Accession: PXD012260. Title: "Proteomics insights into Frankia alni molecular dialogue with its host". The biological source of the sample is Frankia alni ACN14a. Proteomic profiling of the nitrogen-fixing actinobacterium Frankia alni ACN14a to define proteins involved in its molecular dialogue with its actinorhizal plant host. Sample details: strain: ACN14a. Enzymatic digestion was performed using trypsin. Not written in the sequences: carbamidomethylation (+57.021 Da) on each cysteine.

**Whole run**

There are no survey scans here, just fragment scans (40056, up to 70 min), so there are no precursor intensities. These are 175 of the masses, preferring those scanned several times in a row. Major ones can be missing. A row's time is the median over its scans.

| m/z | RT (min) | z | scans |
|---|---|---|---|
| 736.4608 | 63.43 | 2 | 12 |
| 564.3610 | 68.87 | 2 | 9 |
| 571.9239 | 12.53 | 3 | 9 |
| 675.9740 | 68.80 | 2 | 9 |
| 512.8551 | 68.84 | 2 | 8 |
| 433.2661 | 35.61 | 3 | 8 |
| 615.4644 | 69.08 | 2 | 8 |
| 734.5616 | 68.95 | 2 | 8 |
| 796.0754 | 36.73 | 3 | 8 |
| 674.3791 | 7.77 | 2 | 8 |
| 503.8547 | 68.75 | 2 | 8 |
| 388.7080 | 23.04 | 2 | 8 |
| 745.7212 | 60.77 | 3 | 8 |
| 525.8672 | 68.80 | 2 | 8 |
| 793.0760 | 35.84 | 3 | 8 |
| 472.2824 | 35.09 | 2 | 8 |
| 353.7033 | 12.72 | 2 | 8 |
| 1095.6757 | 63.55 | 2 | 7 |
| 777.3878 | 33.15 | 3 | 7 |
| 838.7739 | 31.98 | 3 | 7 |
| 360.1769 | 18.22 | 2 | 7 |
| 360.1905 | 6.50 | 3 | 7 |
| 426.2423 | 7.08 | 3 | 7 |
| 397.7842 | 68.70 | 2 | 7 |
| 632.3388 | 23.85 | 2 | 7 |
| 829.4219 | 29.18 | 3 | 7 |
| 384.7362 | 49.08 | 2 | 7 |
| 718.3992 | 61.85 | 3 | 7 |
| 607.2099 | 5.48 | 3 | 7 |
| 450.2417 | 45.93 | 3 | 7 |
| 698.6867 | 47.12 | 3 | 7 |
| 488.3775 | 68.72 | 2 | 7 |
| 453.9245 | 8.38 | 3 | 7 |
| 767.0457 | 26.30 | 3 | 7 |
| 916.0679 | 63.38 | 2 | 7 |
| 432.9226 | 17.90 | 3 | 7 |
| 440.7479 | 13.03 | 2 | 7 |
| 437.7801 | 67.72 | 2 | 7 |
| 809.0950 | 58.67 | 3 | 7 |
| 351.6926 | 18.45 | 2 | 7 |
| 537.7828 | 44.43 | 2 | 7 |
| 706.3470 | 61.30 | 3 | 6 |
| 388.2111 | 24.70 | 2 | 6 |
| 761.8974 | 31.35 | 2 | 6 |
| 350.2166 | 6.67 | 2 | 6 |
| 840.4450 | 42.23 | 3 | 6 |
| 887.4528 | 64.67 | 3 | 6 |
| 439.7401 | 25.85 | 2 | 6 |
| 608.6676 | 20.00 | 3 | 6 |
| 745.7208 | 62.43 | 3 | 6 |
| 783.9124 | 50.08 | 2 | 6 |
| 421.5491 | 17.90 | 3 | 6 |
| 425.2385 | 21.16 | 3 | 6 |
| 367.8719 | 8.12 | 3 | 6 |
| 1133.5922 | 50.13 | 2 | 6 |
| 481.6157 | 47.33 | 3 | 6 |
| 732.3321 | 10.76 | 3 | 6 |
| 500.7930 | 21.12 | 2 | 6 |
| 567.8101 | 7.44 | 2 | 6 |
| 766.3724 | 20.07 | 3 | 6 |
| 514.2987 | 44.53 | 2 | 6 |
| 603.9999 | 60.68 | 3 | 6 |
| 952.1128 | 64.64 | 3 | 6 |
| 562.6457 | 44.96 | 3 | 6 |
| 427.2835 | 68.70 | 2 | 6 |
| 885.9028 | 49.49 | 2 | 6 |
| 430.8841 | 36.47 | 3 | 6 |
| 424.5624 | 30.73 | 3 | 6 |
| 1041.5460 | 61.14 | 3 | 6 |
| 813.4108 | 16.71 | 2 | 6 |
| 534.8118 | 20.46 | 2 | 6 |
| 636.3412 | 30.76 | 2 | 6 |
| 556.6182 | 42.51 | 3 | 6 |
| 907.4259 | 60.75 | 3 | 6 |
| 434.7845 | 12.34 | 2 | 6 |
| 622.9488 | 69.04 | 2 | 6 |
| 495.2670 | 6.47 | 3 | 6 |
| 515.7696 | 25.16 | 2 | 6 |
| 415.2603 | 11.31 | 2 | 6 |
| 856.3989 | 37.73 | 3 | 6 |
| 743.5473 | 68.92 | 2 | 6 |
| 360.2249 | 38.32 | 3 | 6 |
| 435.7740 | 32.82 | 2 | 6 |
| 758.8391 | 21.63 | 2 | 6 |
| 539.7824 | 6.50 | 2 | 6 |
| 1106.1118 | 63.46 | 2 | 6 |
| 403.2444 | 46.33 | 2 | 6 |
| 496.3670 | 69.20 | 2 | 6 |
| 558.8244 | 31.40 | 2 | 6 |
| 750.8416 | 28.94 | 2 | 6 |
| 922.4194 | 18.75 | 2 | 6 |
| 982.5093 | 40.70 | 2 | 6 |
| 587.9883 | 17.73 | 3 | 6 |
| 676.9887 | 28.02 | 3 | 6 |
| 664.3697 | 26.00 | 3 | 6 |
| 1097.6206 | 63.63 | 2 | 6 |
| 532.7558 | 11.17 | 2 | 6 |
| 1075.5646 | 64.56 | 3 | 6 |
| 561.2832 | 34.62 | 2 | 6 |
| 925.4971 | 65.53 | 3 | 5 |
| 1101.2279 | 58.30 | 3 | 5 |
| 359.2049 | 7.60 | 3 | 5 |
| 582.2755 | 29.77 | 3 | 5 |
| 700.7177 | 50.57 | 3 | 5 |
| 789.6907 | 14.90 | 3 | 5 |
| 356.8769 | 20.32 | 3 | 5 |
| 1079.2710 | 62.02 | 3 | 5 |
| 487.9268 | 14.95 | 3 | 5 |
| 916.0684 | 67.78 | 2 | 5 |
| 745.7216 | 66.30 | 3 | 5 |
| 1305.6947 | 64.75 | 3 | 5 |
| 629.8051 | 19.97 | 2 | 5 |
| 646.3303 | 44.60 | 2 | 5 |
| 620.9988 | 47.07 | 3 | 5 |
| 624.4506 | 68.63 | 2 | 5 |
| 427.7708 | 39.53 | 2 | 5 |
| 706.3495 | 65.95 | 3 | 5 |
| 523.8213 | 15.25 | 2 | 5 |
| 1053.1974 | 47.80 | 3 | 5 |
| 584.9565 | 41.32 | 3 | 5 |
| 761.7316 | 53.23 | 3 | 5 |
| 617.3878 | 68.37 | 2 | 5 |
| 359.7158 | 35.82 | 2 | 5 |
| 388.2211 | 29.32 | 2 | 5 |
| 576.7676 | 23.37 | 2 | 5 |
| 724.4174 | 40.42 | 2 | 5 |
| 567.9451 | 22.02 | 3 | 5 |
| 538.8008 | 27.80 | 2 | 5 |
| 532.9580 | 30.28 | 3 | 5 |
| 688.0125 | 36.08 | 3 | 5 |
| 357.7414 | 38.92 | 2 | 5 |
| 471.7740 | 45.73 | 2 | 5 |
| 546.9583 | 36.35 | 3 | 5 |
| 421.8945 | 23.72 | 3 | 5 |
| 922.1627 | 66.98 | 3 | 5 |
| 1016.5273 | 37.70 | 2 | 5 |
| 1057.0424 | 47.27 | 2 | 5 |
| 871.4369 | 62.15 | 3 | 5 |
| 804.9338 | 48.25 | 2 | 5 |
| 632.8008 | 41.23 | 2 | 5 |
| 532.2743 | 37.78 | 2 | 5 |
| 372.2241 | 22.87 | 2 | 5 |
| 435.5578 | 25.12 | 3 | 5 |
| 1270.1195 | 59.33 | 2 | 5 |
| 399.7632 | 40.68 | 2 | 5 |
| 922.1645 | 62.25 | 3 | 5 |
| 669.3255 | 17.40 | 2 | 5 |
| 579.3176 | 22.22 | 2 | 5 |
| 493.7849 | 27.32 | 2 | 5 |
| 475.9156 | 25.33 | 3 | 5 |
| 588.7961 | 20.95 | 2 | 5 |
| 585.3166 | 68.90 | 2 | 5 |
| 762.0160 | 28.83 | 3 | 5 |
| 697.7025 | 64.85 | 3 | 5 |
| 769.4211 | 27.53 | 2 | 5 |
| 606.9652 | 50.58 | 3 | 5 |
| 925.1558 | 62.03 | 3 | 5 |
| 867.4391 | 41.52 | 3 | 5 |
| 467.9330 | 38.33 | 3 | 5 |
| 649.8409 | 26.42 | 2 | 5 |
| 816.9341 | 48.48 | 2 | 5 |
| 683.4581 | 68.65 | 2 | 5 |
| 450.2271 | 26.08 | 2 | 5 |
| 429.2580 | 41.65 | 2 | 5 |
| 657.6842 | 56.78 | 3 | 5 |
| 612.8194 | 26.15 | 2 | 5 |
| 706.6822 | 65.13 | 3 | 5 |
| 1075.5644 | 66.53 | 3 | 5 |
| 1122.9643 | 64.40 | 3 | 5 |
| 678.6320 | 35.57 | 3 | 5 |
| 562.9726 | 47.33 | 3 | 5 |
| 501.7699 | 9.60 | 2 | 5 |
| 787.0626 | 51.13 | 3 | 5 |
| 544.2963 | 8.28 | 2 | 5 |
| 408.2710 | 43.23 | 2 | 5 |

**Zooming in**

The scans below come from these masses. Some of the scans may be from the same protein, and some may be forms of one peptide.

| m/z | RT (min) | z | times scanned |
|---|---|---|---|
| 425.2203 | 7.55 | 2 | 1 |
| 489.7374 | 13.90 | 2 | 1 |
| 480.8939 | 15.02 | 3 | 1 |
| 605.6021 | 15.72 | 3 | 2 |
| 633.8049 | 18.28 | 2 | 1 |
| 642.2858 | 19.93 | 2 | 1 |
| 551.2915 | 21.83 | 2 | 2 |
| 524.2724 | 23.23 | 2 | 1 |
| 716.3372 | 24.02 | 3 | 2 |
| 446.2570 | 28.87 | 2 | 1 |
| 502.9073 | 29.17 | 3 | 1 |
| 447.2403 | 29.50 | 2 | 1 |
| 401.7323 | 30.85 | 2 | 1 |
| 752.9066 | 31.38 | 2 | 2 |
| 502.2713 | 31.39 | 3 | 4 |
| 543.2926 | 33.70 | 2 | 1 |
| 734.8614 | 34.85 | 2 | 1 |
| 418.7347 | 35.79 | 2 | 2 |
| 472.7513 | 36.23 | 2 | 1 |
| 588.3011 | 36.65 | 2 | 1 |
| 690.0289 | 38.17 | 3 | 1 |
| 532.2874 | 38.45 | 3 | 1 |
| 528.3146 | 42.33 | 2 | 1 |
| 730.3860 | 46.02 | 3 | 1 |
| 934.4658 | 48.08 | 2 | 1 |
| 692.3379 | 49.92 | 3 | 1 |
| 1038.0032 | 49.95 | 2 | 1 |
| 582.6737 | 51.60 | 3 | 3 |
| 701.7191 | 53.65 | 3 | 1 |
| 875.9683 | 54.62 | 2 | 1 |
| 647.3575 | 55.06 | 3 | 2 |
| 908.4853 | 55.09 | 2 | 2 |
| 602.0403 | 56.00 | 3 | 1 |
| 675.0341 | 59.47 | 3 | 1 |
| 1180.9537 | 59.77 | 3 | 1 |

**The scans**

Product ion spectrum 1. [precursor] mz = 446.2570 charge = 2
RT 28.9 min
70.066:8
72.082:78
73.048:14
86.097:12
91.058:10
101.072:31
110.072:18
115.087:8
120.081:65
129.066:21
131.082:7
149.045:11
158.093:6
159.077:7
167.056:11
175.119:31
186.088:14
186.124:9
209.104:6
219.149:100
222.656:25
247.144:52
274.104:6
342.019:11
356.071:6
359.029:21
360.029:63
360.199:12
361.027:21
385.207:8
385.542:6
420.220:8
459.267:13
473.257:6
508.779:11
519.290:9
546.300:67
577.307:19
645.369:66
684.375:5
Interpretation: VFVSVANR - secure, 99%
From: Carbamoyl phosphate synthase large chain (carB, Q0RF81)
Fragment matches:
- a2, 219.149
- imm(V), 72.082
- y5, 546.300
- y6, 645.369
- imm(F), 120.081
- b2, 247.144
- y1, 175.119
- AN internal, 186.088
- y4, 459.267
- y3, 360.199
- y1-NH3, 158.093

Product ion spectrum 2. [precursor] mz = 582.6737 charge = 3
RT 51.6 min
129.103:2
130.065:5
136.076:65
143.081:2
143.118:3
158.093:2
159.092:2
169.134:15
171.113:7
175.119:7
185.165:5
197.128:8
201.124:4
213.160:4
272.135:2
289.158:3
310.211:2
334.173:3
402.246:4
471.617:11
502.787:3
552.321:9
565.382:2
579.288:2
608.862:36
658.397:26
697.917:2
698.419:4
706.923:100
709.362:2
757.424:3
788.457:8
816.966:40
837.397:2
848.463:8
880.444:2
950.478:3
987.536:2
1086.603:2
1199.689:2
Interpretation: IGYPVLVRPSYVLGGR - secure, 99%
From: Carbamoyl phosphate synthase large chain (carB, Q0RF81)
Fragment matches:
- y13++, 706.923
- imm(Y), 136.076
- y15++, 816.966
- y11++, 608.862
- y12++, 658.397
- PV-CO internal, 169.134
- y13+++, 471.617
- y10++, 552.321
- y8, 848.463
- PV internal, 197.128
- y14++, 788.457
- y1, 175.119
- b2, 171.113
- VL-CO internal, 185.165
- y4, 402.246
- VL internal, 213.160
- y13-H2O++ isotope, 698.419
- a2, 143.118
- y9++, 502.787
- b3, 334.173
- PVL internal, 310.211
- y1-NH3, 158.093
- y13-H2O++, 697.917
- y9-NH3, 987.536
- y10-NH3, 1086.603
- y3-NH3, 272.135
- PVLVR internal, 565.382
- y11-NH3, 1199.689

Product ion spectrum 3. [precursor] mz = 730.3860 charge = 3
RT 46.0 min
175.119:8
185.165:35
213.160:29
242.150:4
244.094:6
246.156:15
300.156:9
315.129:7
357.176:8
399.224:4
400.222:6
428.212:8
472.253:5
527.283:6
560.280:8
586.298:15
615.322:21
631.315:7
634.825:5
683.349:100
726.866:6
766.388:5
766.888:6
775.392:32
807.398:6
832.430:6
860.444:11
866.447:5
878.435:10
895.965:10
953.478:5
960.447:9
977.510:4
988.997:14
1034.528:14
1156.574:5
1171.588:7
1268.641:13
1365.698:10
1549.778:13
Interpretation: VLADAGLPSPPHGVATSFPEAR - secure, 99%
From: Carbamoyl phosphate synthase large chain (carB, Q0RF81)
Fragment matches:
- y13++, 683.349
- a2, 185.165
- y15++, 775.392
- b2, 213.160
- y2, 246.156
- y11++, 586.298
- y20++, 988.997
- y10, 1034.528
- y12, 1268.641
- y15, 1549.778
- y17++, 860.444
- y8, 878.435
- y13, 1365.698
- y18++, 895.965
- LAD internal, 300.156
- y1, 175.119
- DAGL internal, 357.176
- y11, 1171.588
- ADAG internal, 315.129
- DAG internal, 244.094
- b6, 527.283
- y14++, 726.866
- y7, 807.398
- y15-H2O++ isotope, 766.888
- y4, 472.253
- y19++, 953.478
- y12++, 634.825
- y15-H2O++, 766.388
- y9, 977.510
- AGL internal, 242.150
- b4, 399.224

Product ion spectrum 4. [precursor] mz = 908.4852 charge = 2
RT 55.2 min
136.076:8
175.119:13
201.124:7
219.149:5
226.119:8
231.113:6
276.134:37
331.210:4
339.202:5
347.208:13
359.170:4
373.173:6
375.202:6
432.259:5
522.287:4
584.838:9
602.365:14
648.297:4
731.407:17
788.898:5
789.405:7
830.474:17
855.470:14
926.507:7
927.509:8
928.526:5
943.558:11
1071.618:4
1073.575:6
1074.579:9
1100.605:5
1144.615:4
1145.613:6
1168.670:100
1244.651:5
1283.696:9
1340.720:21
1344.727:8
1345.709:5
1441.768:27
Interpretation: AGFVTGDPQLVEGLTGVR - secure, 99%
From: Aminotransferase (dapC, Q0RCS6)
Fragment matches:
- y11, 1168.670
- b3, 276.134
- y14, 1441.768
- y13, 1340.720
- y7, 731.407
- y8, 830.474
- y6, 602.365
- a4, 347.208
- y1, 175.119
- y9, 943.558
- y11++, 584.838
- y12, 1283.696
- PQ internal, 226.119
- VT internal, 201.124
- b4, 375.202
- VTGD internal, 373.173
- PQL internal, 339.202
- y4, 432.259
- y10, 1071.618
- b7, 648.297
- y3, 331.210
Looks chimeric with: RTPQLAAAYAAEFNAAFAPAEVVGQR, charge 3, m/z 907.14; its peaks: y8 855.470, y9 926.507, y10 1073.575, y11 1144.615

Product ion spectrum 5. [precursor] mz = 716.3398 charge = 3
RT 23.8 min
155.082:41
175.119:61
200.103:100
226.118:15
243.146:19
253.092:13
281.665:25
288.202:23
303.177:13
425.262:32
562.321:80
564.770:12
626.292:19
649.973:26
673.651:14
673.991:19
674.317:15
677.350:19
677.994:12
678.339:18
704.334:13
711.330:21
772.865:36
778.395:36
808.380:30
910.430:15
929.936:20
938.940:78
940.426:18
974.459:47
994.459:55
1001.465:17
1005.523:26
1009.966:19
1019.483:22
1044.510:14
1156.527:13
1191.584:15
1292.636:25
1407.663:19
Interpretation: GAAAGGFAHDTGEGGLTDHHLR - secure, 99%
From: Glutamate synthase(Ferredoxin) (FRAAL2367, Q0RN73)
Fragment matches:
- b3, 200.103
- y4, 562.321
- y18++, 938.940
- y1, 175.119
- y19++, 974.459
- y6, 778.395
- y14++, 772.865
- y3, 425.262
- y15++, 808.380
- y9, 1005.523
- y19+++, 649.973
- y12, 1292.636
- y4++, 281.665
- y2, 288.202
- y18-H2O++, 929.936
- y20+++ isotope, 673.991
- y13, 1407.663
- y5, 677.350
- y20-NH3++, 1001.465
- y11, 1191.584
- y17++, 910.430
- y20+++, 673.651
- HD internal, 253.092
- y13++, 704.334

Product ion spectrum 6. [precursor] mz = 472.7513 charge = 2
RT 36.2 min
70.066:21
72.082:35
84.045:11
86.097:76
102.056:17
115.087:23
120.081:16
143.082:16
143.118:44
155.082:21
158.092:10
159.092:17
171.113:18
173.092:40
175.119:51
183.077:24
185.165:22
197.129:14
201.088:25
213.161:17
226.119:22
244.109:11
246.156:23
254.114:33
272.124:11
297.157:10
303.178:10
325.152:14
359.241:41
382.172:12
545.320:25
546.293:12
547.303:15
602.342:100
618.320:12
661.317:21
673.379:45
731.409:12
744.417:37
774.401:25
Interpretation: EAAAGWLAR - secure, 99%
From: Aminotransferase (dapC, Q0RCS6)
Fragment matches:
- y5, 602.342
- imm(L/I), 86.097
- y1, 175.119
- y6, 673.379
- y3, 359.241
- a2, 173.092
- y7, 744.417
- b3-H2O, 254.114
- y4, 545.320
- b2, 201.088
- b2-H2O, 183.077
- y2, 246.156
- AA-CO internal, 115.087
- a1, 102.056
- imm(W), 159.092
- AA internal, 143.082
- b4-H2O, 325.152
- b5-H2O, 382.172
- imm(E-H2O), 84.045
- b3, 272.124
- GW internal, 244.109
- y1-NH3, 158.092

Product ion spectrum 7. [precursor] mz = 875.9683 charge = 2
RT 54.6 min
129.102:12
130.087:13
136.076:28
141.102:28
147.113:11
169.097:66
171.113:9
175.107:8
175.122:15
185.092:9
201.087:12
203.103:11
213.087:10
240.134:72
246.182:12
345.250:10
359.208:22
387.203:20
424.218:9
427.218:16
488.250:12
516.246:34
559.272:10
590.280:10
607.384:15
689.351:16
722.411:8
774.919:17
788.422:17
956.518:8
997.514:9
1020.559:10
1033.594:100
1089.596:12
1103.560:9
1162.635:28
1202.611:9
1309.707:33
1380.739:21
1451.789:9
Interpretation: TTPAAFEPTLDYVVVK - secure, 99%
From: Carbamoyl phosphate synthase large chain (carB, Q0RF81)
Fragment matches:
- y9, 1033.594
- PAA internal, 240.134
- PA internal, 169.097
- PAAFE internal, 516.246
- y11, 1309.707
- y10, 1162.635
- imm(Y), 136.076
- PA-CO internal, 141.102
- y12, 1380.739
- PAAF internal, 387.203
- y14++, 774.919
- PTLDYV internal, 689.351
- PTLD internal, 427.218
- y5, 607.384
- y1-NH3, 130.087
- y2, 246.182
- y1-H2O, 129.102
- b2, 203.103
- y1, 147.113
- y3, 345.250
- PTLDY internal, 590.280
- b2-H2O, 185.092
- y13, 1451.789
- b5-H2O, 424.218
- y6, 722.411
- a2, 175.107

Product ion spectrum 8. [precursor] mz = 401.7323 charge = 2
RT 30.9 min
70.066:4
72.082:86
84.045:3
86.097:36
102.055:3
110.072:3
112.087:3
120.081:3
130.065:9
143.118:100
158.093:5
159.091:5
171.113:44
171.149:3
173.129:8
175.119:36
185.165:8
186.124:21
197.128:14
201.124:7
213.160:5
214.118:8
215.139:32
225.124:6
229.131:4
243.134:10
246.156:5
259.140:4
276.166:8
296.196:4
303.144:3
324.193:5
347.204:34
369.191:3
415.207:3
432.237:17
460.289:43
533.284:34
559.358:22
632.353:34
Interpretation: AVVTWAR - secure, 99%
From: Aminotransferase (dapC, Q0RCS6)
Fragment matches:
- a2, 143.118
- imm(V), 72.082
- b2, 171.113
- y1, 175.119
- y5, 632.353
- y4, 533.284
- y3, 432.237
- VT-CO internal, 173.129
- VT internal, 201.124
- imm(W), 159.091
- y1-NH3, 158.093
- y2, 246.156
- y2-NH3, 229.131
- y3-NH3, 415.207
- imm(R-NH3), 112.087

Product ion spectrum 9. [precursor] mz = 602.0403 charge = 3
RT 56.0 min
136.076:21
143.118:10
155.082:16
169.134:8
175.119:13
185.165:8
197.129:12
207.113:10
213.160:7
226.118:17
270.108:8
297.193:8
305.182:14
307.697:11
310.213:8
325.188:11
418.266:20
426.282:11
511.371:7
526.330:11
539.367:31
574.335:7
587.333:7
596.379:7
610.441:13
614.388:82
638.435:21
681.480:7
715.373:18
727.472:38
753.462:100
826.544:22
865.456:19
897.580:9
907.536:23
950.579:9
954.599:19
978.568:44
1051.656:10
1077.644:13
Interpretation: RLGVLVDPGAVLPVLGTK - secure, 99%
From: Aminotransferase (dapC, Q0RCS6)
Fragment matches:
- b7, 753.462
- y6, 614.388
- b10, 978.568
- y7, 727.472
- b5, 539.367
- b9, 907.536
- y8, 826.544
- b6, 638.435
- y4, 418.266
- y10, 954.599
- PGA internal, 226.118
- PG internal, 155.082
- y3, 305.182
- a6, 610.441
- b11, 1077.644
- PV internal, 197.129
- PGAV internal, 325.188
- y11++, 526.330
- b4, 426.282
- y6++, 307.697
- y11, 1051.656
- a10, 950.579
- y9, 897.580
- PV-CO internal, 169.134
- VLP internal, 310.213
- VL-CO internal, 185.165
- DPG internal, 270.108
- y6-H2O, 596.379
- a5, 511.371
- VL internal, 213.160

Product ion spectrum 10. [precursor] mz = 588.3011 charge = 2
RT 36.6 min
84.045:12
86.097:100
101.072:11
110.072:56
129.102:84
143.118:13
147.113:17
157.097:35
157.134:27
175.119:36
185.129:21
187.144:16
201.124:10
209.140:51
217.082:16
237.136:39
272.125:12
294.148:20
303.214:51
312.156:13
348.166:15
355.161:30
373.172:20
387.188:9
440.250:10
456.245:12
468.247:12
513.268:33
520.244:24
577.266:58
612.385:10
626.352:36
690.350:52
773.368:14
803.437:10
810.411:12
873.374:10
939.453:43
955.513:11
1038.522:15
Interpretation: GVDTILGPEM(ox)K - secure, 99%
From: Carbamoyl phosphate synthase large chain (carB, Q0RF81)
Fragment matches:
- imm(L/I), 86.097
- a2, 129.102
- y5, 577.266
- y6, 690.350
- y6-CH4SO, 626.352
- b2, 157.097
- y5-CH4SO, 513.268
- b4-H2O, 355.161
- y4, 520.244
- b4, 373.172
- y2, 294.148
- y1, 147.113
- DT internal, 217.082
- b5-H2O, 468.247
- b3, 272.125
- imm(E-H2O), 84.045
- y4-CH4SO, 456.245
- y9-CH4SO, 955.513
- y7, 803.437

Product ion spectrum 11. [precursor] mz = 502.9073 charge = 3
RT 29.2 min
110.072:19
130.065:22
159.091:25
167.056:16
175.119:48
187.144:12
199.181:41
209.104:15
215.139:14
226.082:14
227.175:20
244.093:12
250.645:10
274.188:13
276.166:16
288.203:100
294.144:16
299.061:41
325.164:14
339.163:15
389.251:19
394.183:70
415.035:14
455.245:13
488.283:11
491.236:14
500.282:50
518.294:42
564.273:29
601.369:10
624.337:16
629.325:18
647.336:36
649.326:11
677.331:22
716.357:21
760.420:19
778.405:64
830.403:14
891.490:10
Interpretation: HAAGGPWNSEPDIR - secure, 99%
From: Aminotransferase (dapC, Q0RCS6)
Fragment matches:
- y2, 288.203
- b5, 394.183
- y4, 500.282
- y1, 175.119
- imm(W), 159.091
- y6, 716.357
- imm(H), 110.072
- y5, 629.325
- b2, 209.104
- b7++, 339.163
- b6, 491.236
- y7, 830.403
- y4++, 250.645

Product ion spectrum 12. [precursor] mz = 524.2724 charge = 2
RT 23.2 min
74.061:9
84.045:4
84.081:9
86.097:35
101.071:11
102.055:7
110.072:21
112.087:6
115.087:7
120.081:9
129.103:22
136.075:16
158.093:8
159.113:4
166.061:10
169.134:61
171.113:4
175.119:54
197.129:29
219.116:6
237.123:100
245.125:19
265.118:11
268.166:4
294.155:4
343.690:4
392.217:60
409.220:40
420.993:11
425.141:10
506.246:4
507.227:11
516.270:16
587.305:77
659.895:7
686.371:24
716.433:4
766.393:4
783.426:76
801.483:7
Interpretation: TYPVAGHFR - secure, 99%
From: Glutamate synthase(Ferredoxin) (FRAAL2367, Q0RN73)
Fragment matches:
- a2, 237.123
- y5, 587.305
- y7, 783.426
- PV-CO internal, 169.134
- y7++, 392.217
- y1, 175.119
- PV internal, 197.129
- y6, 686.371
- imm(H), 110.072
- imm(Y), 136.075
- y4, 516.270
- b2, 265.118
- imm(F), 120.081
- a1, 74.061
- y1-NH3, 158.093
- imm(R-NH3), 112.087
- VA internal, 171.113
- y6++, 343.690
- y7-NH3, 766.393
- y5++, 294.155
- PVA internal, 268.166

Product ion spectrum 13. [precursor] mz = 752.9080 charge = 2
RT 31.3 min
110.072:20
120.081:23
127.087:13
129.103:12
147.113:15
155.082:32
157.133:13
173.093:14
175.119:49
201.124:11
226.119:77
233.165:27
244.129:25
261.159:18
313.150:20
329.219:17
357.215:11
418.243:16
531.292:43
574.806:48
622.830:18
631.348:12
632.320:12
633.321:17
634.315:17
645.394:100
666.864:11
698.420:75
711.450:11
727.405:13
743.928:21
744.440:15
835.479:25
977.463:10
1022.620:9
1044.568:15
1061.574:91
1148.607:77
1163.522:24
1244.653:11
Interpretation: ATAISPEHPVLVDR - secure, 99%
From: Carbamoyl phosphate synthase large chain (carB, Q0RF81)
Fragment matches:
- y9, 1061.574
- b3-H2O, 226.119
- y10, 1148.607
- y6, 698.420
- y1, 175.119
- y10++, 574.806
- y9++, 531.292
- b2-H2O, 155.082
- b3, 244.129
- y7, 835.479
- imm(H), 110.072
- y11-NH3++, 622.830
- a4, 329.219
- y7++, 418.243
- b2, 173.093
- y11++, 631.348
- b4, 357.215
- y12++, 666.864
- IS internal, 201.124
- y11-NH3, 1244.653

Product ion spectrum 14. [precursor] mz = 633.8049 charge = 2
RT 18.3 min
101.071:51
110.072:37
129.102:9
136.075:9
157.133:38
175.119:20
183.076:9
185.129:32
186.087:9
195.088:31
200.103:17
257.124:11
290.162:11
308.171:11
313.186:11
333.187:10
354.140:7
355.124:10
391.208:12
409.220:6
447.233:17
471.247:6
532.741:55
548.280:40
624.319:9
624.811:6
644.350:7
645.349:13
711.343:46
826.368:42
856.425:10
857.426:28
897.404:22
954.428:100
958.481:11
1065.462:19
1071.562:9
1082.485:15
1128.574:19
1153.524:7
Interpretation: LAQGADYTNSAR - secure, 99%
From: Glutamate synthase(Ferredoxin) (FRAAL2367, Q0RN73)
Fragment matches:
- y9, 954.428
- y10-H2O++, 532.741
- imm(Q), 101.071
- y6, 711.343
- y7, 826.368
- y5, 548.280
- a2, 157.133
- b2, 185.129
- y8, 897.404
- y1, 175.119
- y10-NH3, 1065.462
- y4, 447.233
- AQ internal, 200.103
- y10, 1082.485
- AQG internal, 257.124
- b3, 313.186
- y3, 333.187
- imm(Y), 136.075
- QG internal, 186.087
- y11, 1153.524

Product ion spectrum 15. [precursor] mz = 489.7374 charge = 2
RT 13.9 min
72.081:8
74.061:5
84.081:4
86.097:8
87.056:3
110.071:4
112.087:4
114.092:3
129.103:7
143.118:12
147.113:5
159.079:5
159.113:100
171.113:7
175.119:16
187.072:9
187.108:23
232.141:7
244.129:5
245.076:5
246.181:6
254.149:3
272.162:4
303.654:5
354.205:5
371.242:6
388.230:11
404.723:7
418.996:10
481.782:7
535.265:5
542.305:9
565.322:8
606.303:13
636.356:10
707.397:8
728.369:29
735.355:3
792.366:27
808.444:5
Interpretation: SVGEAM(ox)GVGR - secure, 99%
From: Carbamoyl phosphate synthase large chain (carB, Q0RF81)
Fragment matches:
- a2, 159.113
- y8-CH4SO, 728.369
- y8, 792.366
- b2, 187.108
- y1, 175.119
- y6, 606.303
- y4, 388.230
- GE internal, 187.072
- y6-CH4SO, 542.305
- imm(V), 72.081
- y2, 232.141
- b3, 244.129
- y5, 535.265
- y6++, 303.654
- imm(R-NH3), 112.087

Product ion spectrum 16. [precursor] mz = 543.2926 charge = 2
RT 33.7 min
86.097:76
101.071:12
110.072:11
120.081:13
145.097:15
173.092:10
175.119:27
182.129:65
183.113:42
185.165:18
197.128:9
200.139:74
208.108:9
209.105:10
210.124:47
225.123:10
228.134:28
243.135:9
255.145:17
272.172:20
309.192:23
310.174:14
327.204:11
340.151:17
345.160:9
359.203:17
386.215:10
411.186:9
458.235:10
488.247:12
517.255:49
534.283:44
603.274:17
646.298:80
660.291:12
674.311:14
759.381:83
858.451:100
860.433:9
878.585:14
Interpretation: QVVIEMNPR - secure, 99%
From: Carbamoyl phosphate synthase large chain (carB, Q0RF81)
Fragment matches:
- y7, 858.451
- y6, 759.381
- y5, 646.298
- imm(L/I), 86.097
- a2, 200.139
- y4, 517.255
- b2-H2O, 210.124
- precursor-H2O++, 534.283
- b2, 228.134
- y1, 175.119
- b3-H2O, 309.192
- y2, 272.172
- y2-NH3, 255.145
- b3-NH3, 310.174
- a1, 101.071
- b3, 327.204
- y3, 386.215
- IE-H2O internal, 225.123
- IE internal, 243.135

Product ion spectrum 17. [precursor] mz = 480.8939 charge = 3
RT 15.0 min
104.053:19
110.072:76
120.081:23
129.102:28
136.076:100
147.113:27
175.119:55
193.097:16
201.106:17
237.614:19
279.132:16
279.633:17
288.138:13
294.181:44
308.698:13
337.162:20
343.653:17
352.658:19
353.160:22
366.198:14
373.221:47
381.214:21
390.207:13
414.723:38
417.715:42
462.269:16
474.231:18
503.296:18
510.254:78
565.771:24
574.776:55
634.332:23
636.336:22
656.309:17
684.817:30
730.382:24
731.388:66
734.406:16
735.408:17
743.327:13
Interpretation: AGYEGQPGYEGRR picked at isotope +1 - secure, 99%
From: Aminotransferase (dapC, Q0RCS6)
Fragment matches:
- imm(Y), 136.076
- y9++, 510.254
- y10++, 574.776
- y1, 175.119
- y7++, 417.715
- y12++, 684.817
- y10-H2O++, 565.771
- y11++, 656.309

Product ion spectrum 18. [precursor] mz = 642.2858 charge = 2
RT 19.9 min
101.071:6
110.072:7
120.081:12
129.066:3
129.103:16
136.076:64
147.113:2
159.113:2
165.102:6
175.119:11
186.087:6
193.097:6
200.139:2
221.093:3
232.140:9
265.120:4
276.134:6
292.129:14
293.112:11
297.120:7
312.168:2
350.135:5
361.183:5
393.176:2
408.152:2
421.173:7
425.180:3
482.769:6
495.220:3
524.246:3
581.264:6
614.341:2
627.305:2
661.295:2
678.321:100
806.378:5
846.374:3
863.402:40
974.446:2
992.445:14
Interpretation: AGYEGQPGYEGR - secure, 99%
From: Aminotransferase (dapC, Q0RCS6)
Fragment matches:
- y6, 678.321
- imm(Y), 136.076
- y8, 863.402
- b3, 292.129
- y9, 992.445
- y1, 175.119
- YE internal, 293.112
- y2, 232.140
- b4, 421.173
- y5, 581.264
- a2, 101.071
- GY-CO internal, 193.097
- GQ internal, 186.087
- y7, 806.378
- y3, 361.183
- GYE internal, 350.135
- YE-CO internal, 265.120
- y8-NH3, 846.374
- GY internal, 221.093
- b2, 129.066
- y4, 524.246
- a4, 393.176
- y6-NH3, 661.295

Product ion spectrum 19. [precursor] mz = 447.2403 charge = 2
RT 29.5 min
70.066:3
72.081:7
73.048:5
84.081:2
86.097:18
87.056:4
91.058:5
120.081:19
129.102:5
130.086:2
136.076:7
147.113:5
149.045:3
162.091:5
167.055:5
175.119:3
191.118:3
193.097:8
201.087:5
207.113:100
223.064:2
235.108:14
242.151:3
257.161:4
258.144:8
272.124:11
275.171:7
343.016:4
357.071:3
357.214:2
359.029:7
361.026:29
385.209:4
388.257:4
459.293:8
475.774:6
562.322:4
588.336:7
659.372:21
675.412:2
Interpretation: SFAEALQK - secure, 99%
From: Carbamoyl phosphate synthase large chain (carB, Q0RF81)
Fragment matches:
- a2, 207.113
- y6, 659.372
- imm(F), 120.081
- imm(L/I), 86.097
- b2, 235.108
- AEA internal, 272.124
- y2-NH3, 258.144
- y4, 459.293
- y2, 275.171
- y5, 588.336
- y1, 147.113
- y1-H2O, 129.102
- AE internal, 201.087
- y2-H2O, 257.161
- AEAL internal, 385.209
- y3, 388.257
- LQ internal, 242.151
- imm(K-NH3), 84.081
- y1-NH3, 130.086

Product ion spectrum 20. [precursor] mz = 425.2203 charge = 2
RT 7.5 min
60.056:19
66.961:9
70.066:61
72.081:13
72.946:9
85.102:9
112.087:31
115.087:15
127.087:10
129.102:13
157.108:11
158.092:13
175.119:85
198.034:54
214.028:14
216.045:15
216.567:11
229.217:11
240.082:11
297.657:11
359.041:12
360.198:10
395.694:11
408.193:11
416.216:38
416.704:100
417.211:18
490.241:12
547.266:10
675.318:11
Interpretation: RGFEGQR - probable, 90%
From: Aminotransferase (dapC, Q0RCS6)
Fragment matches:
- precursor-NH3++, 416.704
- y1, 175.119
- precursor-H2O++, 416.216
- imm(R-NH3), 112.087
- y1-NH3, 158.092
- b4, 490.241
- y1-H2O, 157.108
- b6, 675.318
- b5, 547.266
- y3, 360.198

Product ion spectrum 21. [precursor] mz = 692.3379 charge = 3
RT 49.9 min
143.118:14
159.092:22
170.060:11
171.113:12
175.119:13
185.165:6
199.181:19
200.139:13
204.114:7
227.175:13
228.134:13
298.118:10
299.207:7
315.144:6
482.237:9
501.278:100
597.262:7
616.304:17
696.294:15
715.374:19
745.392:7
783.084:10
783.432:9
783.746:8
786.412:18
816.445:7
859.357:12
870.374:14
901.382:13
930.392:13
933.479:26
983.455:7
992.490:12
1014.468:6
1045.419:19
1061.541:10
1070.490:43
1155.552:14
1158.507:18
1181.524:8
Interpretation: AVGVDAGGCNIQFAVDPATGR - secure, 99%
From: Carbamoyl phosphate synthase large chain (carB, Q0RF81)
Fragment matches:
- y5, 501.278
- y9, 933.479
- y7, 715.374
- y8, 786.412
- y6, 616.304
- a2, 143.118
- a3, 200.139
- b3, 228.134
- b10, 901.382
- y1, 175.119
- b2, 171.113
- y10, 1061.541
- b11, 1014.468
Looks chimeric with: WQSLSWDYSGR, charge 2, m/z 692.81; its peaks: b2 315.144, y4 482.237, y5 597.262, y7 870.374, y8 983.455, y9 1070.490

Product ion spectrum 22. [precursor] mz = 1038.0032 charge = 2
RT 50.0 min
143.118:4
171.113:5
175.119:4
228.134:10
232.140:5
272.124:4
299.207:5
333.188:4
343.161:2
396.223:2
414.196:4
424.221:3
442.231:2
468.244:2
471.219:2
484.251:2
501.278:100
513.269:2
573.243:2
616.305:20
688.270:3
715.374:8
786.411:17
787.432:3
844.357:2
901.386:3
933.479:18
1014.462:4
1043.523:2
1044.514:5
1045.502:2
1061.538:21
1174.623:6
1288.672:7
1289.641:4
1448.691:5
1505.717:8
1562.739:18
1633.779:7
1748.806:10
The same neutral mass as scan 21, in a different charge state and at about the same time. Recurring here: that scan's b11, y1, y5, y6, y7, y8, y9 and y10.
Interpretation: AVGVDAGGCNIQFAVDPATGR - secure, 99%
From: Carbamoyl phosphate synthase large chain (carB, Q0RF81)
Fragment matches:
- y5, 501.278
- y10, 1061.538
- y6, 616.305
- y15, 1562.739
- y9, 933.479
- y8, 786.411
- y17, 1748.806
- b3, 228.134
- y14, 1505.717
- y7, 715.374
- y12, 1288.672
- y16, 1633.779
- y11, 1174.623
- y10-NH3, 1044.514
- b2, 171.113
- y13, 1448.691
- y2, 232.140
- b11, 1014.462
- a2, 143.118
- y3, 333.188
- GVD internal, 272.124
- y1, 175.119
- b5-H2O, 424.221
- b10, 901.386
- b5, 442.231
- GVDA internal, 343.161
- y10-H2O, 1043.523
- b6, 513.269
- y5-NH3, 484.251

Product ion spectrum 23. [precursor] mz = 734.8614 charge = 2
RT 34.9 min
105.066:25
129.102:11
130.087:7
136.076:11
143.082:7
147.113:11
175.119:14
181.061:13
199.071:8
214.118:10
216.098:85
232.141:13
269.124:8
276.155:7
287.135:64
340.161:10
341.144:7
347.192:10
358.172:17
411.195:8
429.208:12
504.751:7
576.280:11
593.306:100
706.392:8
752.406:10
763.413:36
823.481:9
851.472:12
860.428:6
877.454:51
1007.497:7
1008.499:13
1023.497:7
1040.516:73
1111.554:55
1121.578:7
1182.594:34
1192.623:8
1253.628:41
Interpretation: SQAAAYNGLPTYGR - secure, 99%
From: Carbamoyl phosphate synthase large chain (carB, Q0RF81)
Fragment matches:
- y5, 593.306
- b2, 216.098
- y9, 1040.516
- b3, 287.135
- y10, 1111.554
- y8, 877.454
- y12, 1253.628
- y7, 763.413
- y11, 1182.594
- b4, 358.172
- y1, 175.119
- y2, 232.141
- b5, 429.208
- imm(Y), 136.076
- y5-NH3, 576.280
- AAA internal, 214.118
- b4-H2O, 340.161
- b5-H2O, 411.195
- b2-NH3, 199.071
- y6, 706.392
- b3-H2O, 269.124
- y9-NH3, 1023.497
- AA internal, 143.082
- b4-NH3, 341.144
- y8-NH3, 860.428

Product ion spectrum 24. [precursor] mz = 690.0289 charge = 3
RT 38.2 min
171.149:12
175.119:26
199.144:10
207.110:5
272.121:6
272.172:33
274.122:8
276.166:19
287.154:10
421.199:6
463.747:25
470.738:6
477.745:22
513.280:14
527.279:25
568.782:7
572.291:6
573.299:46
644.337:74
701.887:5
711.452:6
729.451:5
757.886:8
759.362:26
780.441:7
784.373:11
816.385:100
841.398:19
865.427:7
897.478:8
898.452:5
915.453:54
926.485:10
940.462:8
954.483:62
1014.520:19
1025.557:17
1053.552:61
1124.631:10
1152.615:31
Interpretation: no peptide assigned

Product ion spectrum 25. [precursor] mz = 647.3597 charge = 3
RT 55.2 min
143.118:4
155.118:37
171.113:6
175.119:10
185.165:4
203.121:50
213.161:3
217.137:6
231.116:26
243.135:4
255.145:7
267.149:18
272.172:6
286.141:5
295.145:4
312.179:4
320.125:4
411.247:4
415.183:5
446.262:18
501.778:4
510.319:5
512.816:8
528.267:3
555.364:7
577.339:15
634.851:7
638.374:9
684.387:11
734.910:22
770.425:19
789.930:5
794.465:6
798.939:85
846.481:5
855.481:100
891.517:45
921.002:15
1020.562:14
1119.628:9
Interpretation: VMLGATVDELRAEGLLPR - secure, 99%
From: Carbamoyl phosphate synthase large chain (carB, Q0RF81)
Fragment matches:
- y16++, 855.481
- y15++, 798.939
- a2, 203.121
- b2, 231.116
- y13++, 734.910
- y14++, 770.425
- y10++, 577.339
- y17++, 921.002
- y12++, 684.387
- y1, 175.119
- y9++, 512.816
- y2-NH3, 255.145
- y11++, 634.851
- y5, 555.364
- LG internal, 171.113
- y2, 272.172
- y15-H2O++, 789.930
- y16-H2O++, 846.481
- EL internal, 243.135
- LG-CO internal, 143.118
Looks chimeric with: FFDGLELVEPGVQVVHR, charge 3, m/z 647.68; its peaks: b2 295.145, y2 312.179, y3 411.247, y4 510.319, y5 638.374, y7 794.465, y8 891.517, y9 1020.562, y10 1119.628

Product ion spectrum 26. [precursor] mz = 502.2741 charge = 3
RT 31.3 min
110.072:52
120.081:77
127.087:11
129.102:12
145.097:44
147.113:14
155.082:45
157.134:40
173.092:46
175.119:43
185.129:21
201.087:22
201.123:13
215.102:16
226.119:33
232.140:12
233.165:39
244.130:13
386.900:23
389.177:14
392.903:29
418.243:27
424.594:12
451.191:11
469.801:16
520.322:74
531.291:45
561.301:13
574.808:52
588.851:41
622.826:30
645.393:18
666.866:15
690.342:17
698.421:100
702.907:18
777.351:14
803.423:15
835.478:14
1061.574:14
Same neutral mass as scan 13, in a different charge state and at about the same time. Recurring here: scan 13's y1, y6, y7, y7++, y9, y9++, y10++ and y12++.
Interpretation: ATAISPEHPVLVDR - secure, 99%
From: Carbamoyl phosphate synthase large chain (carB, Q0RF81)
Fragment matches:
- y6, 698.421
- y10++, 574.808
- imm(H), 110.072
- b2, 173.092
- b2-H2O, 155.082
- y9++, 531.291
- a2, 145.097
- y1, 175.119
- AI-CO internal, 157.134
- b3-H2O, 226.119
- y7++, 418.243
- AI internal, 185.129
- VD internal, 215.102
- y12++, 666.866
- y9, 1061.574
- y7, 835.478
- b3, 244.130
- IS internal, 201.123
- SPEH internal, 451.191

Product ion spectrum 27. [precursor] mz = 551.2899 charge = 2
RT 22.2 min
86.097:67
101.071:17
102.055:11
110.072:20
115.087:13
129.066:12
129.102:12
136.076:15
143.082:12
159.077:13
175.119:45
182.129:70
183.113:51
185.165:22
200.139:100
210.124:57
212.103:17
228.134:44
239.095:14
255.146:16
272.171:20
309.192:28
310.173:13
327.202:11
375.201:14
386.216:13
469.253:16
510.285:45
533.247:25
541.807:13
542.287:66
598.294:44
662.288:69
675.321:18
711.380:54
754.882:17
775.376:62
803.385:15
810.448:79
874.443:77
Compared with scan 16, this peptide measures about 15.99 Da heavier. Shared peaks include scan 16's b2, b3, y1, y2 and y3. Moved by the same mass: scan 16's y4 to 533.247, y5 to 662.288, y6 to 775.376, y7 to 874.443.
Interpretation: QVVIEM(ox)NPR - secure, 99%
From: Carbamoyl phosphate synthase large chain (carB, Q0RF81)
Fragment matches:
- a2, 200.139
- y7-CH4SO, 810.448
- y7, 874.443
- y5, 662.288
- imm(L/I), 86.097
- precursor-H2O++, 542.287
- y6, 775.376
- b2-H2O, 210.124
- y6-CH4SO, 711.380
- y1, 175.119
- b2, 228.134
- y5-CH4SO, 598.294
- b3-H2O, 309.192
- y4, 533.247
- y2, 272.171
- a1, 101.071
- NP internal, 212.103
- y2-NH3, 255.146
- y4-CH4SO, 469.253
- b3-NH3, 310.173
- y3, 386.216
- b3, 327.202
- imm(E), 102.055

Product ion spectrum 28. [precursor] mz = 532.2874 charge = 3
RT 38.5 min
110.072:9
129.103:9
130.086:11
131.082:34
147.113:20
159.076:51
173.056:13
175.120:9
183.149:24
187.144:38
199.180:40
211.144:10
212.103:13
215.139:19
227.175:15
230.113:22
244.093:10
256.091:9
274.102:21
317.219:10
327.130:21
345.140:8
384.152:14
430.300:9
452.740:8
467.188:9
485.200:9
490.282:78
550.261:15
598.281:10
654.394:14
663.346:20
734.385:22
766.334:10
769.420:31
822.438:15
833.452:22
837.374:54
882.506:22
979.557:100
Interpretation: TGDGATLPLDSHIAVK - secure, 99%
From: Carbamoyl phosphate synthase large chain (carB, Q0RF81)
Fragment matches:
- y9, 979.557
- y9++, 490.282
- b2, 159.076
- TL-CO internal, 187.144
- a2, 131.082
- y7, 769.420
- LP-CO internal, 183.149
- y8, 882.506
- GAT internal, 230.113
- b3, 274.102
- y1, 147.113
- PLDSHI internal, 663.346
- TL internal, 215.139
- PLDSH internal, 550.261
- y6, 654.394
- b5-H2O, 384.152
- GD internal, 173.056
- GAT-H2O internal, 212.103
- y1-NH3, 130.086
- DGA internal, 244.093
- LP internal, 211.144
- y3, 317.219
- b7-H2O, 598.281
- imm(H), 110.072
- y4, 430.300
- y1-H2O, 129.103
- b6-H2O, 485.200
- b3-H2O, 256.091
- DGAT internal, 345.140

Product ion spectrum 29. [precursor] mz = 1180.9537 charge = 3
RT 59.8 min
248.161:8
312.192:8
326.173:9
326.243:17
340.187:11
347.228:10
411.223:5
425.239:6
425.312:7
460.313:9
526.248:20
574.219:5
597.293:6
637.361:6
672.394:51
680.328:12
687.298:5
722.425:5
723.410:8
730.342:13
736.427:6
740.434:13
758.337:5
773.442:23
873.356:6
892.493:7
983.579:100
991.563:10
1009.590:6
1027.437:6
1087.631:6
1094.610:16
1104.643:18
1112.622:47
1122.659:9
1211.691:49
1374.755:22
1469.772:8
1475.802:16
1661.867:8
Interpretation: VILVNSNPATIMTDPELADATYVEPITPDIVTK - secure, 99%
From: Carbamoyl phosphate synthase large chain (carB, Q0RF81)
Fragment matches:
- y9, 983.579
- y6, 672.394
- y11, 1211.691
- y10, 1112.622
- y7, 773.442
- y12, 1374.755
- PELAD internal, 526.248
- b11-H2O, 1104.643
- b3, 326.243
- y13, 1475.802
- y10-H2O, 1094.610
- b7, 740.434
- PEL internal, 340.187
- b10-H2O, 991.563
- y3, 347.228
- VEP internal, 326.173
- y4, 460.313
- b11, 1122.659
- b14, 1469.772
- y2, 248.161
- b7-NH3, 723.410
- y15, 1661.867
- PIT internal, 312.192
- b4, 425.312
- PDIV internal, 425.239
- PELADA internal, 597.293
- PITPDI internal, 637.361
- PELA internal, 411.223
- b7-H2O, 722.425

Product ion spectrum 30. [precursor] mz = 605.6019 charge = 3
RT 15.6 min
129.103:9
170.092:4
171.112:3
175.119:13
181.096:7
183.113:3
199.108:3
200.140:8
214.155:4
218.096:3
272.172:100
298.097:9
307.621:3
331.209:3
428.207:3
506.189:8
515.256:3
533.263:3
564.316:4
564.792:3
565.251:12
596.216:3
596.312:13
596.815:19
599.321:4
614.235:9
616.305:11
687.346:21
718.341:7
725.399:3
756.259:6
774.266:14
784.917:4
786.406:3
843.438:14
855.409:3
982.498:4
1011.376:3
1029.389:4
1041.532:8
Interpretation: CHTNTCPTGVATQDPR - secure, 99%
From: Glutamate synthase(Ferredoxin) (FRAAL2367, Q0RN73)
Fragment matches:
- y2, 272.172
- y6, 687.346
- y8, 843.438
- b6, 774.266
- y1, 175.119
- y5, 616.305
- b2, 298.097
- b5, 614.235
- b9-H2O++, 506.189
- y10, 1041.532
- PT-H2O internal, 181.096
- b6-H2O, 756.259
- b9, 1029.389
- y4, 515.256
- PT internal, 199.108
- y7, 786.406
- b9-H2O, 1011.376
- VA internal, 171.112
- b5++, 307.621

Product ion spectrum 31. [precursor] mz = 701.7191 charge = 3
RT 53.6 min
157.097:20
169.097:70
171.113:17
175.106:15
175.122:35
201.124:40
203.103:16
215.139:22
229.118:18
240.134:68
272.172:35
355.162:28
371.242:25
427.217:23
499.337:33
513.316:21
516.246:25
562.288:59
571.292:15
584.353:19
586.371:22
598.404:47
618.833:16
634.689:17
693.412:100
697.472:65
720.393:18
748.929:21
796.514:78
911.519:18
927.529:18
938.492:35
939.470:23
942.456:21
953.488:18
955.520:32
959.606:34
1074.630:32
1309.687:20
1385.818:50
Compared with scan 7, this peptide measures about 352.21 Da heavier. Recurring here: that scan's b2. Moved by the same mass: scan 7's y1 to 499.337 (y4 here), y2 to 598.404 (y5 here), y3 to 697.472 (y6 here), y5 to 959.606 (y8 here), y6 to 1074.630 (y9 here).
Interpretation: TTPAAFEPTLDYVVVKVPR - secure, 99%
From: Carbamoyl phosphate synthase large chain (carB, Q0RF81)
Fragment matches:
- y12++, 693.412
- PA internal, 169.097
- PAA internal, 240.134
- y6, 697.472
- y12, 1385.818
- y5, 598.404
- LD-CO internal, 201.124
- y2, 272.172
- y1, 175.122
- y8, 959.606
- y4, 499.337
- y9, 1074.630
- PAAFE internal, 516.246
- y3, 371.242
- PTLD internal, 427.217
- TL internal, 215.139
- y13-H2O++, 748.929
- LD internal, 229.118
- b2, 203.103
- b6-H2O, 571.292
- a2, 175.106

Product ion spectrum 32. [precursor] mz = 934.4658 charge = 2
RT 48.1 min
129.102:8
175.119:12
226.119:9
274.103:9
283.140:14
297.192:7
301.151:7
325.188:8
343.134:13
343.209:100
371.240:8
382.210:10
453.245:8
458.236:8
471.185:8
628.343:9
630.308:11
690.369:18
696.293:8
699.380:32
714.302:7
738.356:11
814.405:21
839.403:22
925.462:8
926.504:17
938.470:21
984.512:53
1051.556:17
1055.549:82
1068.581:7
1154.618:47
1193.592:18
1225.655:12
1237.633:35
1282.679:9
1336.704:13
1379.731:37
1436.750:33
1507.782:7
Interpretation: SDASAGPGAVAGLDAGLDPAR - probable, 90%
From: Carbamoyl phosphate synthase large chain (carB, Q0RF81)
Fragment matches:
- y3, 343.209
- y11, 1055.549
- y10, 984.512
- y12, 1154.618
- y15, 1379.731
- y16, 1436.750
- y7, 699.380
- y8, 814.405
- y15++, 690.369
- AGPG internal, 283.140
- y13, 1225.655
- y1, 175.119
- y14, 1282.679
- b3, 274.103
- AGP internal, 226.119
- y6, 628.343
- PGAVAG internal, 453.245
- PGAV internal, 325.188
- y4, 458.236
- b9-H2O, 696.293
- b6-H2O, 471.185
- precursor-H2O++, 925.462
- b9, 714.302
- y17, 1507.782

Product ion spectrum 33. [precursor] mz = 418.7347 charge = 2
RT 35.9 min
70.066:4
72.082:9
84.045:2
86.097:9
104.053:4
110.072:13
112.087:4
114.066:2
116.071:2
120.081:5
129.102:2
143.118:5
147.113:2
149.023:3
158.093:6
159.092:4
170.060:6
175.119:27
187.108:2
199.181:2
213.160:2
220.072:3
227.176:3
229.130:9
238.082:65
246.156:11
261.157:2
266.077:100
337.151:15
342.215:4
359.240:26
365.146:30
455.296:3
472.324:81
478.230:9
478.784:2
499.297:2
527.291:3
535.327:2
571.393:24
Interpretation: no peptide assigned

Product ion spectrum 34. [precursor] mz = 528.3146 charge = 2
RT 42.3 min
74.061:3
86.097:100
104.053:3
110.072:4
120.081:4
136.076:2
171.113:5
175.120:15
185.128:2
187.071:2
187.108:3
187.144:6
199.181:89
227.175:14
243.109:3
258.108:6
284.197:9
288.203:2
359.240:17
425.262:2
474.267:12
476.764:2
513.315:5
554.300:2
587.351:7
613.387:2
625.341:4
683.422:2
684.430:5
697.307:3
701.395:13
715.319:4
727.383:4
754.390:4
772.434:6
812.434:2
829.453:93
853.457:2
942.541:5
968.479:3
Interpretation: LIGANIDAIR - secure, 99%
From: Carbamoyl phosphate synthase large chain (carB, Q0RF81)
Fragment matches:
- imm(L/I), 86.097
- y8, 829.453
- a2, 199.181
- y3, 359.240
- y1, 175.120
- b2, 227.175
- y6, 701.395
- y4, 474.267
- b3, 284.197
- y5, 587.351
- y7, 772.434
- y9, 942.541
- IG internal, 171.113
- GAN internal, 243.109
- y8-NH3, 812.434
- AI internal, 185.128
- y2, 288.203
- DA internal, 187.071

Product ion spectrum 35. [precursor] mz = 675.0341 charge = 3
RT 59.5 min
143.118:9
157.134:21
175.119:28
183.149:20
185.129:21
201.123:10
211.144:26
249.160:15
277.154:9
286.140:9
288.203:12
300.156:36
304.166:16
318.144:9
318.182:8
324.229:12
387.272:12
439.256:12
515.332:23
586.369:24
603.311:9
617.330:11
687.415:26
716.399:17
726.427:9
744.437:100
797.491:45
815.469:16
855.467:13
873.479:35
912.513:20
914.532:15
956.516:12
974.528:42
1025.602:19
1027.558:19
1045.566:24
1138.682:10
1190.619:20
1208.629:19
Interpretation: LADLGFVVYATEGTAQVLR - secure, 99%
From: Carbamoyl phosphate synthase large chain (carB, Q0RF81)
Fragment matches:
- y7, 744.437
- y9, 974.528
- b3, 300.156
- y8, 873.479
- y1, 175.119
- y6, 687.415
- y10, 1045.566
- y5, 586.369
- y4, 515.332
- a2, 157.134
- b2, 185.129
- y11-H2O, 1190.619
- y11, 1208.629
- y10-H2O, 1027.558
- b7, 716.399
- GFV internal, 304.166
- b8, 815.469
- y8-H2O, 855.467
- y2, 288.203
- y3, 387.272
- y9-H2O, 956.516
- b6, 617.330
- DLG internal, 286.140
- y7-H2O, 726.427
- LGF internal, 318.182
Looks chimeric with: LPILDPAVLLER, charge 2, m/z 674.91; its peaks: b2 211.144, b3 324.229, y7 797.491, y8 912.513, y9 1025.602, y10 1138.682

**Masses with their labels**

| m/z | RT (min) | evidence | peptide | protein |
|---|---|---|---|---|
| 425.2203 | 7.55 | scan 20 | RGFEGQR | dapC |
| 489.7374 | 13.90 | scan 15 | SVGEAM(ox)GVGR | carB |
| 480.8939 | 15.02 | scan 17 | AGYEGQPGYEGRR picked at isotope +1 | dapC |
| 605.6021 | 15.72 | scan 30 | CHTNTCPTGVATQDPR | Glutamate synthase(Ferredoxin) (Q0RN73) |
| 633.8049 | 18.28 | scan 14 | LAQGADYTNSAR | Glutamate synthase(Ferredoxin) (Q0RN73) |
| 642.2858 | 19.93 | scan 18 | AGYEGQPGYEGR | dapC |
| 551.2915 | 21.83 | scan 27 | QVVIEM(ox)NPR | carB |
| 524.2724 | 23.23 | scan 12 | TYPVAGHFR | Glutamate synthase(Ferredoxin) (Q0RN73) |
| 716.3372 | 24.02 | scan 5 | GAAAGGFAHDTGEGGLTDHHLR | Glutamate synthase(Ferredoxin) (Q0RN73) |
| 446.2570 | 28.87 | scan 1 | VFVSVANR | carB |
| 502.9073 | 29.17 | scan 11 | HAAGGPWNSEPDIR | dapC |
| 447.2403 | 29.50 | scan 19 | SFAEALQK | carB |
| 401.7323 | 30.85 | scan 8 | AVVTWAR | dapC |
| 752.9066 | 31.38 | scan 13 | ATAISPEHPVLVDR | carB |
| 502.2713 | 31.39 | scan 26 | ATAISPEHPVLVDR | carB |
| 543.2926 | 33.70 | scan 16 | QVVIEMNPR | carB |
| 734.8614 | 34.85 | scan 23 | SQAAAYNGLPTYGR | carB |
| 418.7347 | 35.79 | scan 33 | unknown | - |
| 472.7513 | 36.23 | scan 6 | EAAAGWLAR | dapC |
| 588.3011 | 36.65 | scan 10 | GVDTILGPEM(ox)K | carB |
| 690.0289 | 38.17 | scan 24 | unknown | - |
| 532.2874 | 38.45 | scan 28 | TGDGATLPLDSHIAVK | carB |
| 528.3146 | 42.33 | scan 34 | LIGANIDAIR | carB |
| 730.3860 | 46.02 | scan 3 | VLADAGLPSPPHGVATSFPEAR | carB |
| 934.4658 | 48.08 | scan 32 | SDASAGPGAVAGLDAGLDPAR | carB |
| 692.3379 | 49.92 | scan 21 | AVGVDAGGCNIQFAVDPATGR | carB |
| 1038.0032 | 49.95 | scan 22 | AVGVDAGGCNIQFAVDPATGR | carB |
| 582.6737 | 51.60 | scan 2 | IGYPVLVRPSYVLGGR | carB |
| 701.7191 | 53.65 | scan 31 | TTPAAFEPTLDYVVVKVPR | carB |
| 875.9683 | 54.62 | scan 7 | TTPAAFEPTLDYVVVK | carB |
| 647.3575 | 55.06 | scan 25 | VMLGATVDELRAEGLLPR | carB |
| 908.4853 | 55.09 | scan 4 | AGFVTGDPQLVEGLTGVR | dapC |
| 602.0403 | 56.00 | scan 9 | RLGVLVDPGAVLPVLGTK | dapC |
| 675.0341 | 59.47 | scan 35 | LADLGFVVYATEGTAQVLR | carB |
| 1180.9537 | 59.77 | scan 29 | VILVNSNPATIMTDPELADATYVEPITPDIVTK | carB |

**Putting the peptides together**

- Scans 1, 2, 3, 7, 10, 13, 15, 16, 19, 21, 22, 23, 25, 26, 27, 28, 29, 31, 32, 34 and 35: 18 peptides of Carbamoyl phosphate synthase large chain (carB, Q0RF81). These scans cover residues 44-76, 115-124, 274-303, 342-360, 379-396, 674-695, 701-716, 734-747, 861-894, 910-920, 939-960, 972-990 and 1238-1258 of its 1261 residues.
- Scans 4, 6, 8, 9, 11, 17, 18 and 20: 8 peptides of Aminotransferase (dapC, Q0RCS6). These scans cover residues 65-91, 161-167, 221-238, 488-506 and 579-592 of its 592 residues.
- Scans 5, 12, 14 and 30: 4 peptides of Glutamate synthase(Ferredoxin) (FRAAL2367, Q0RN73). These scans cover residues 56-64, 178-199, 398-409 and 423-438 of its 531 residues.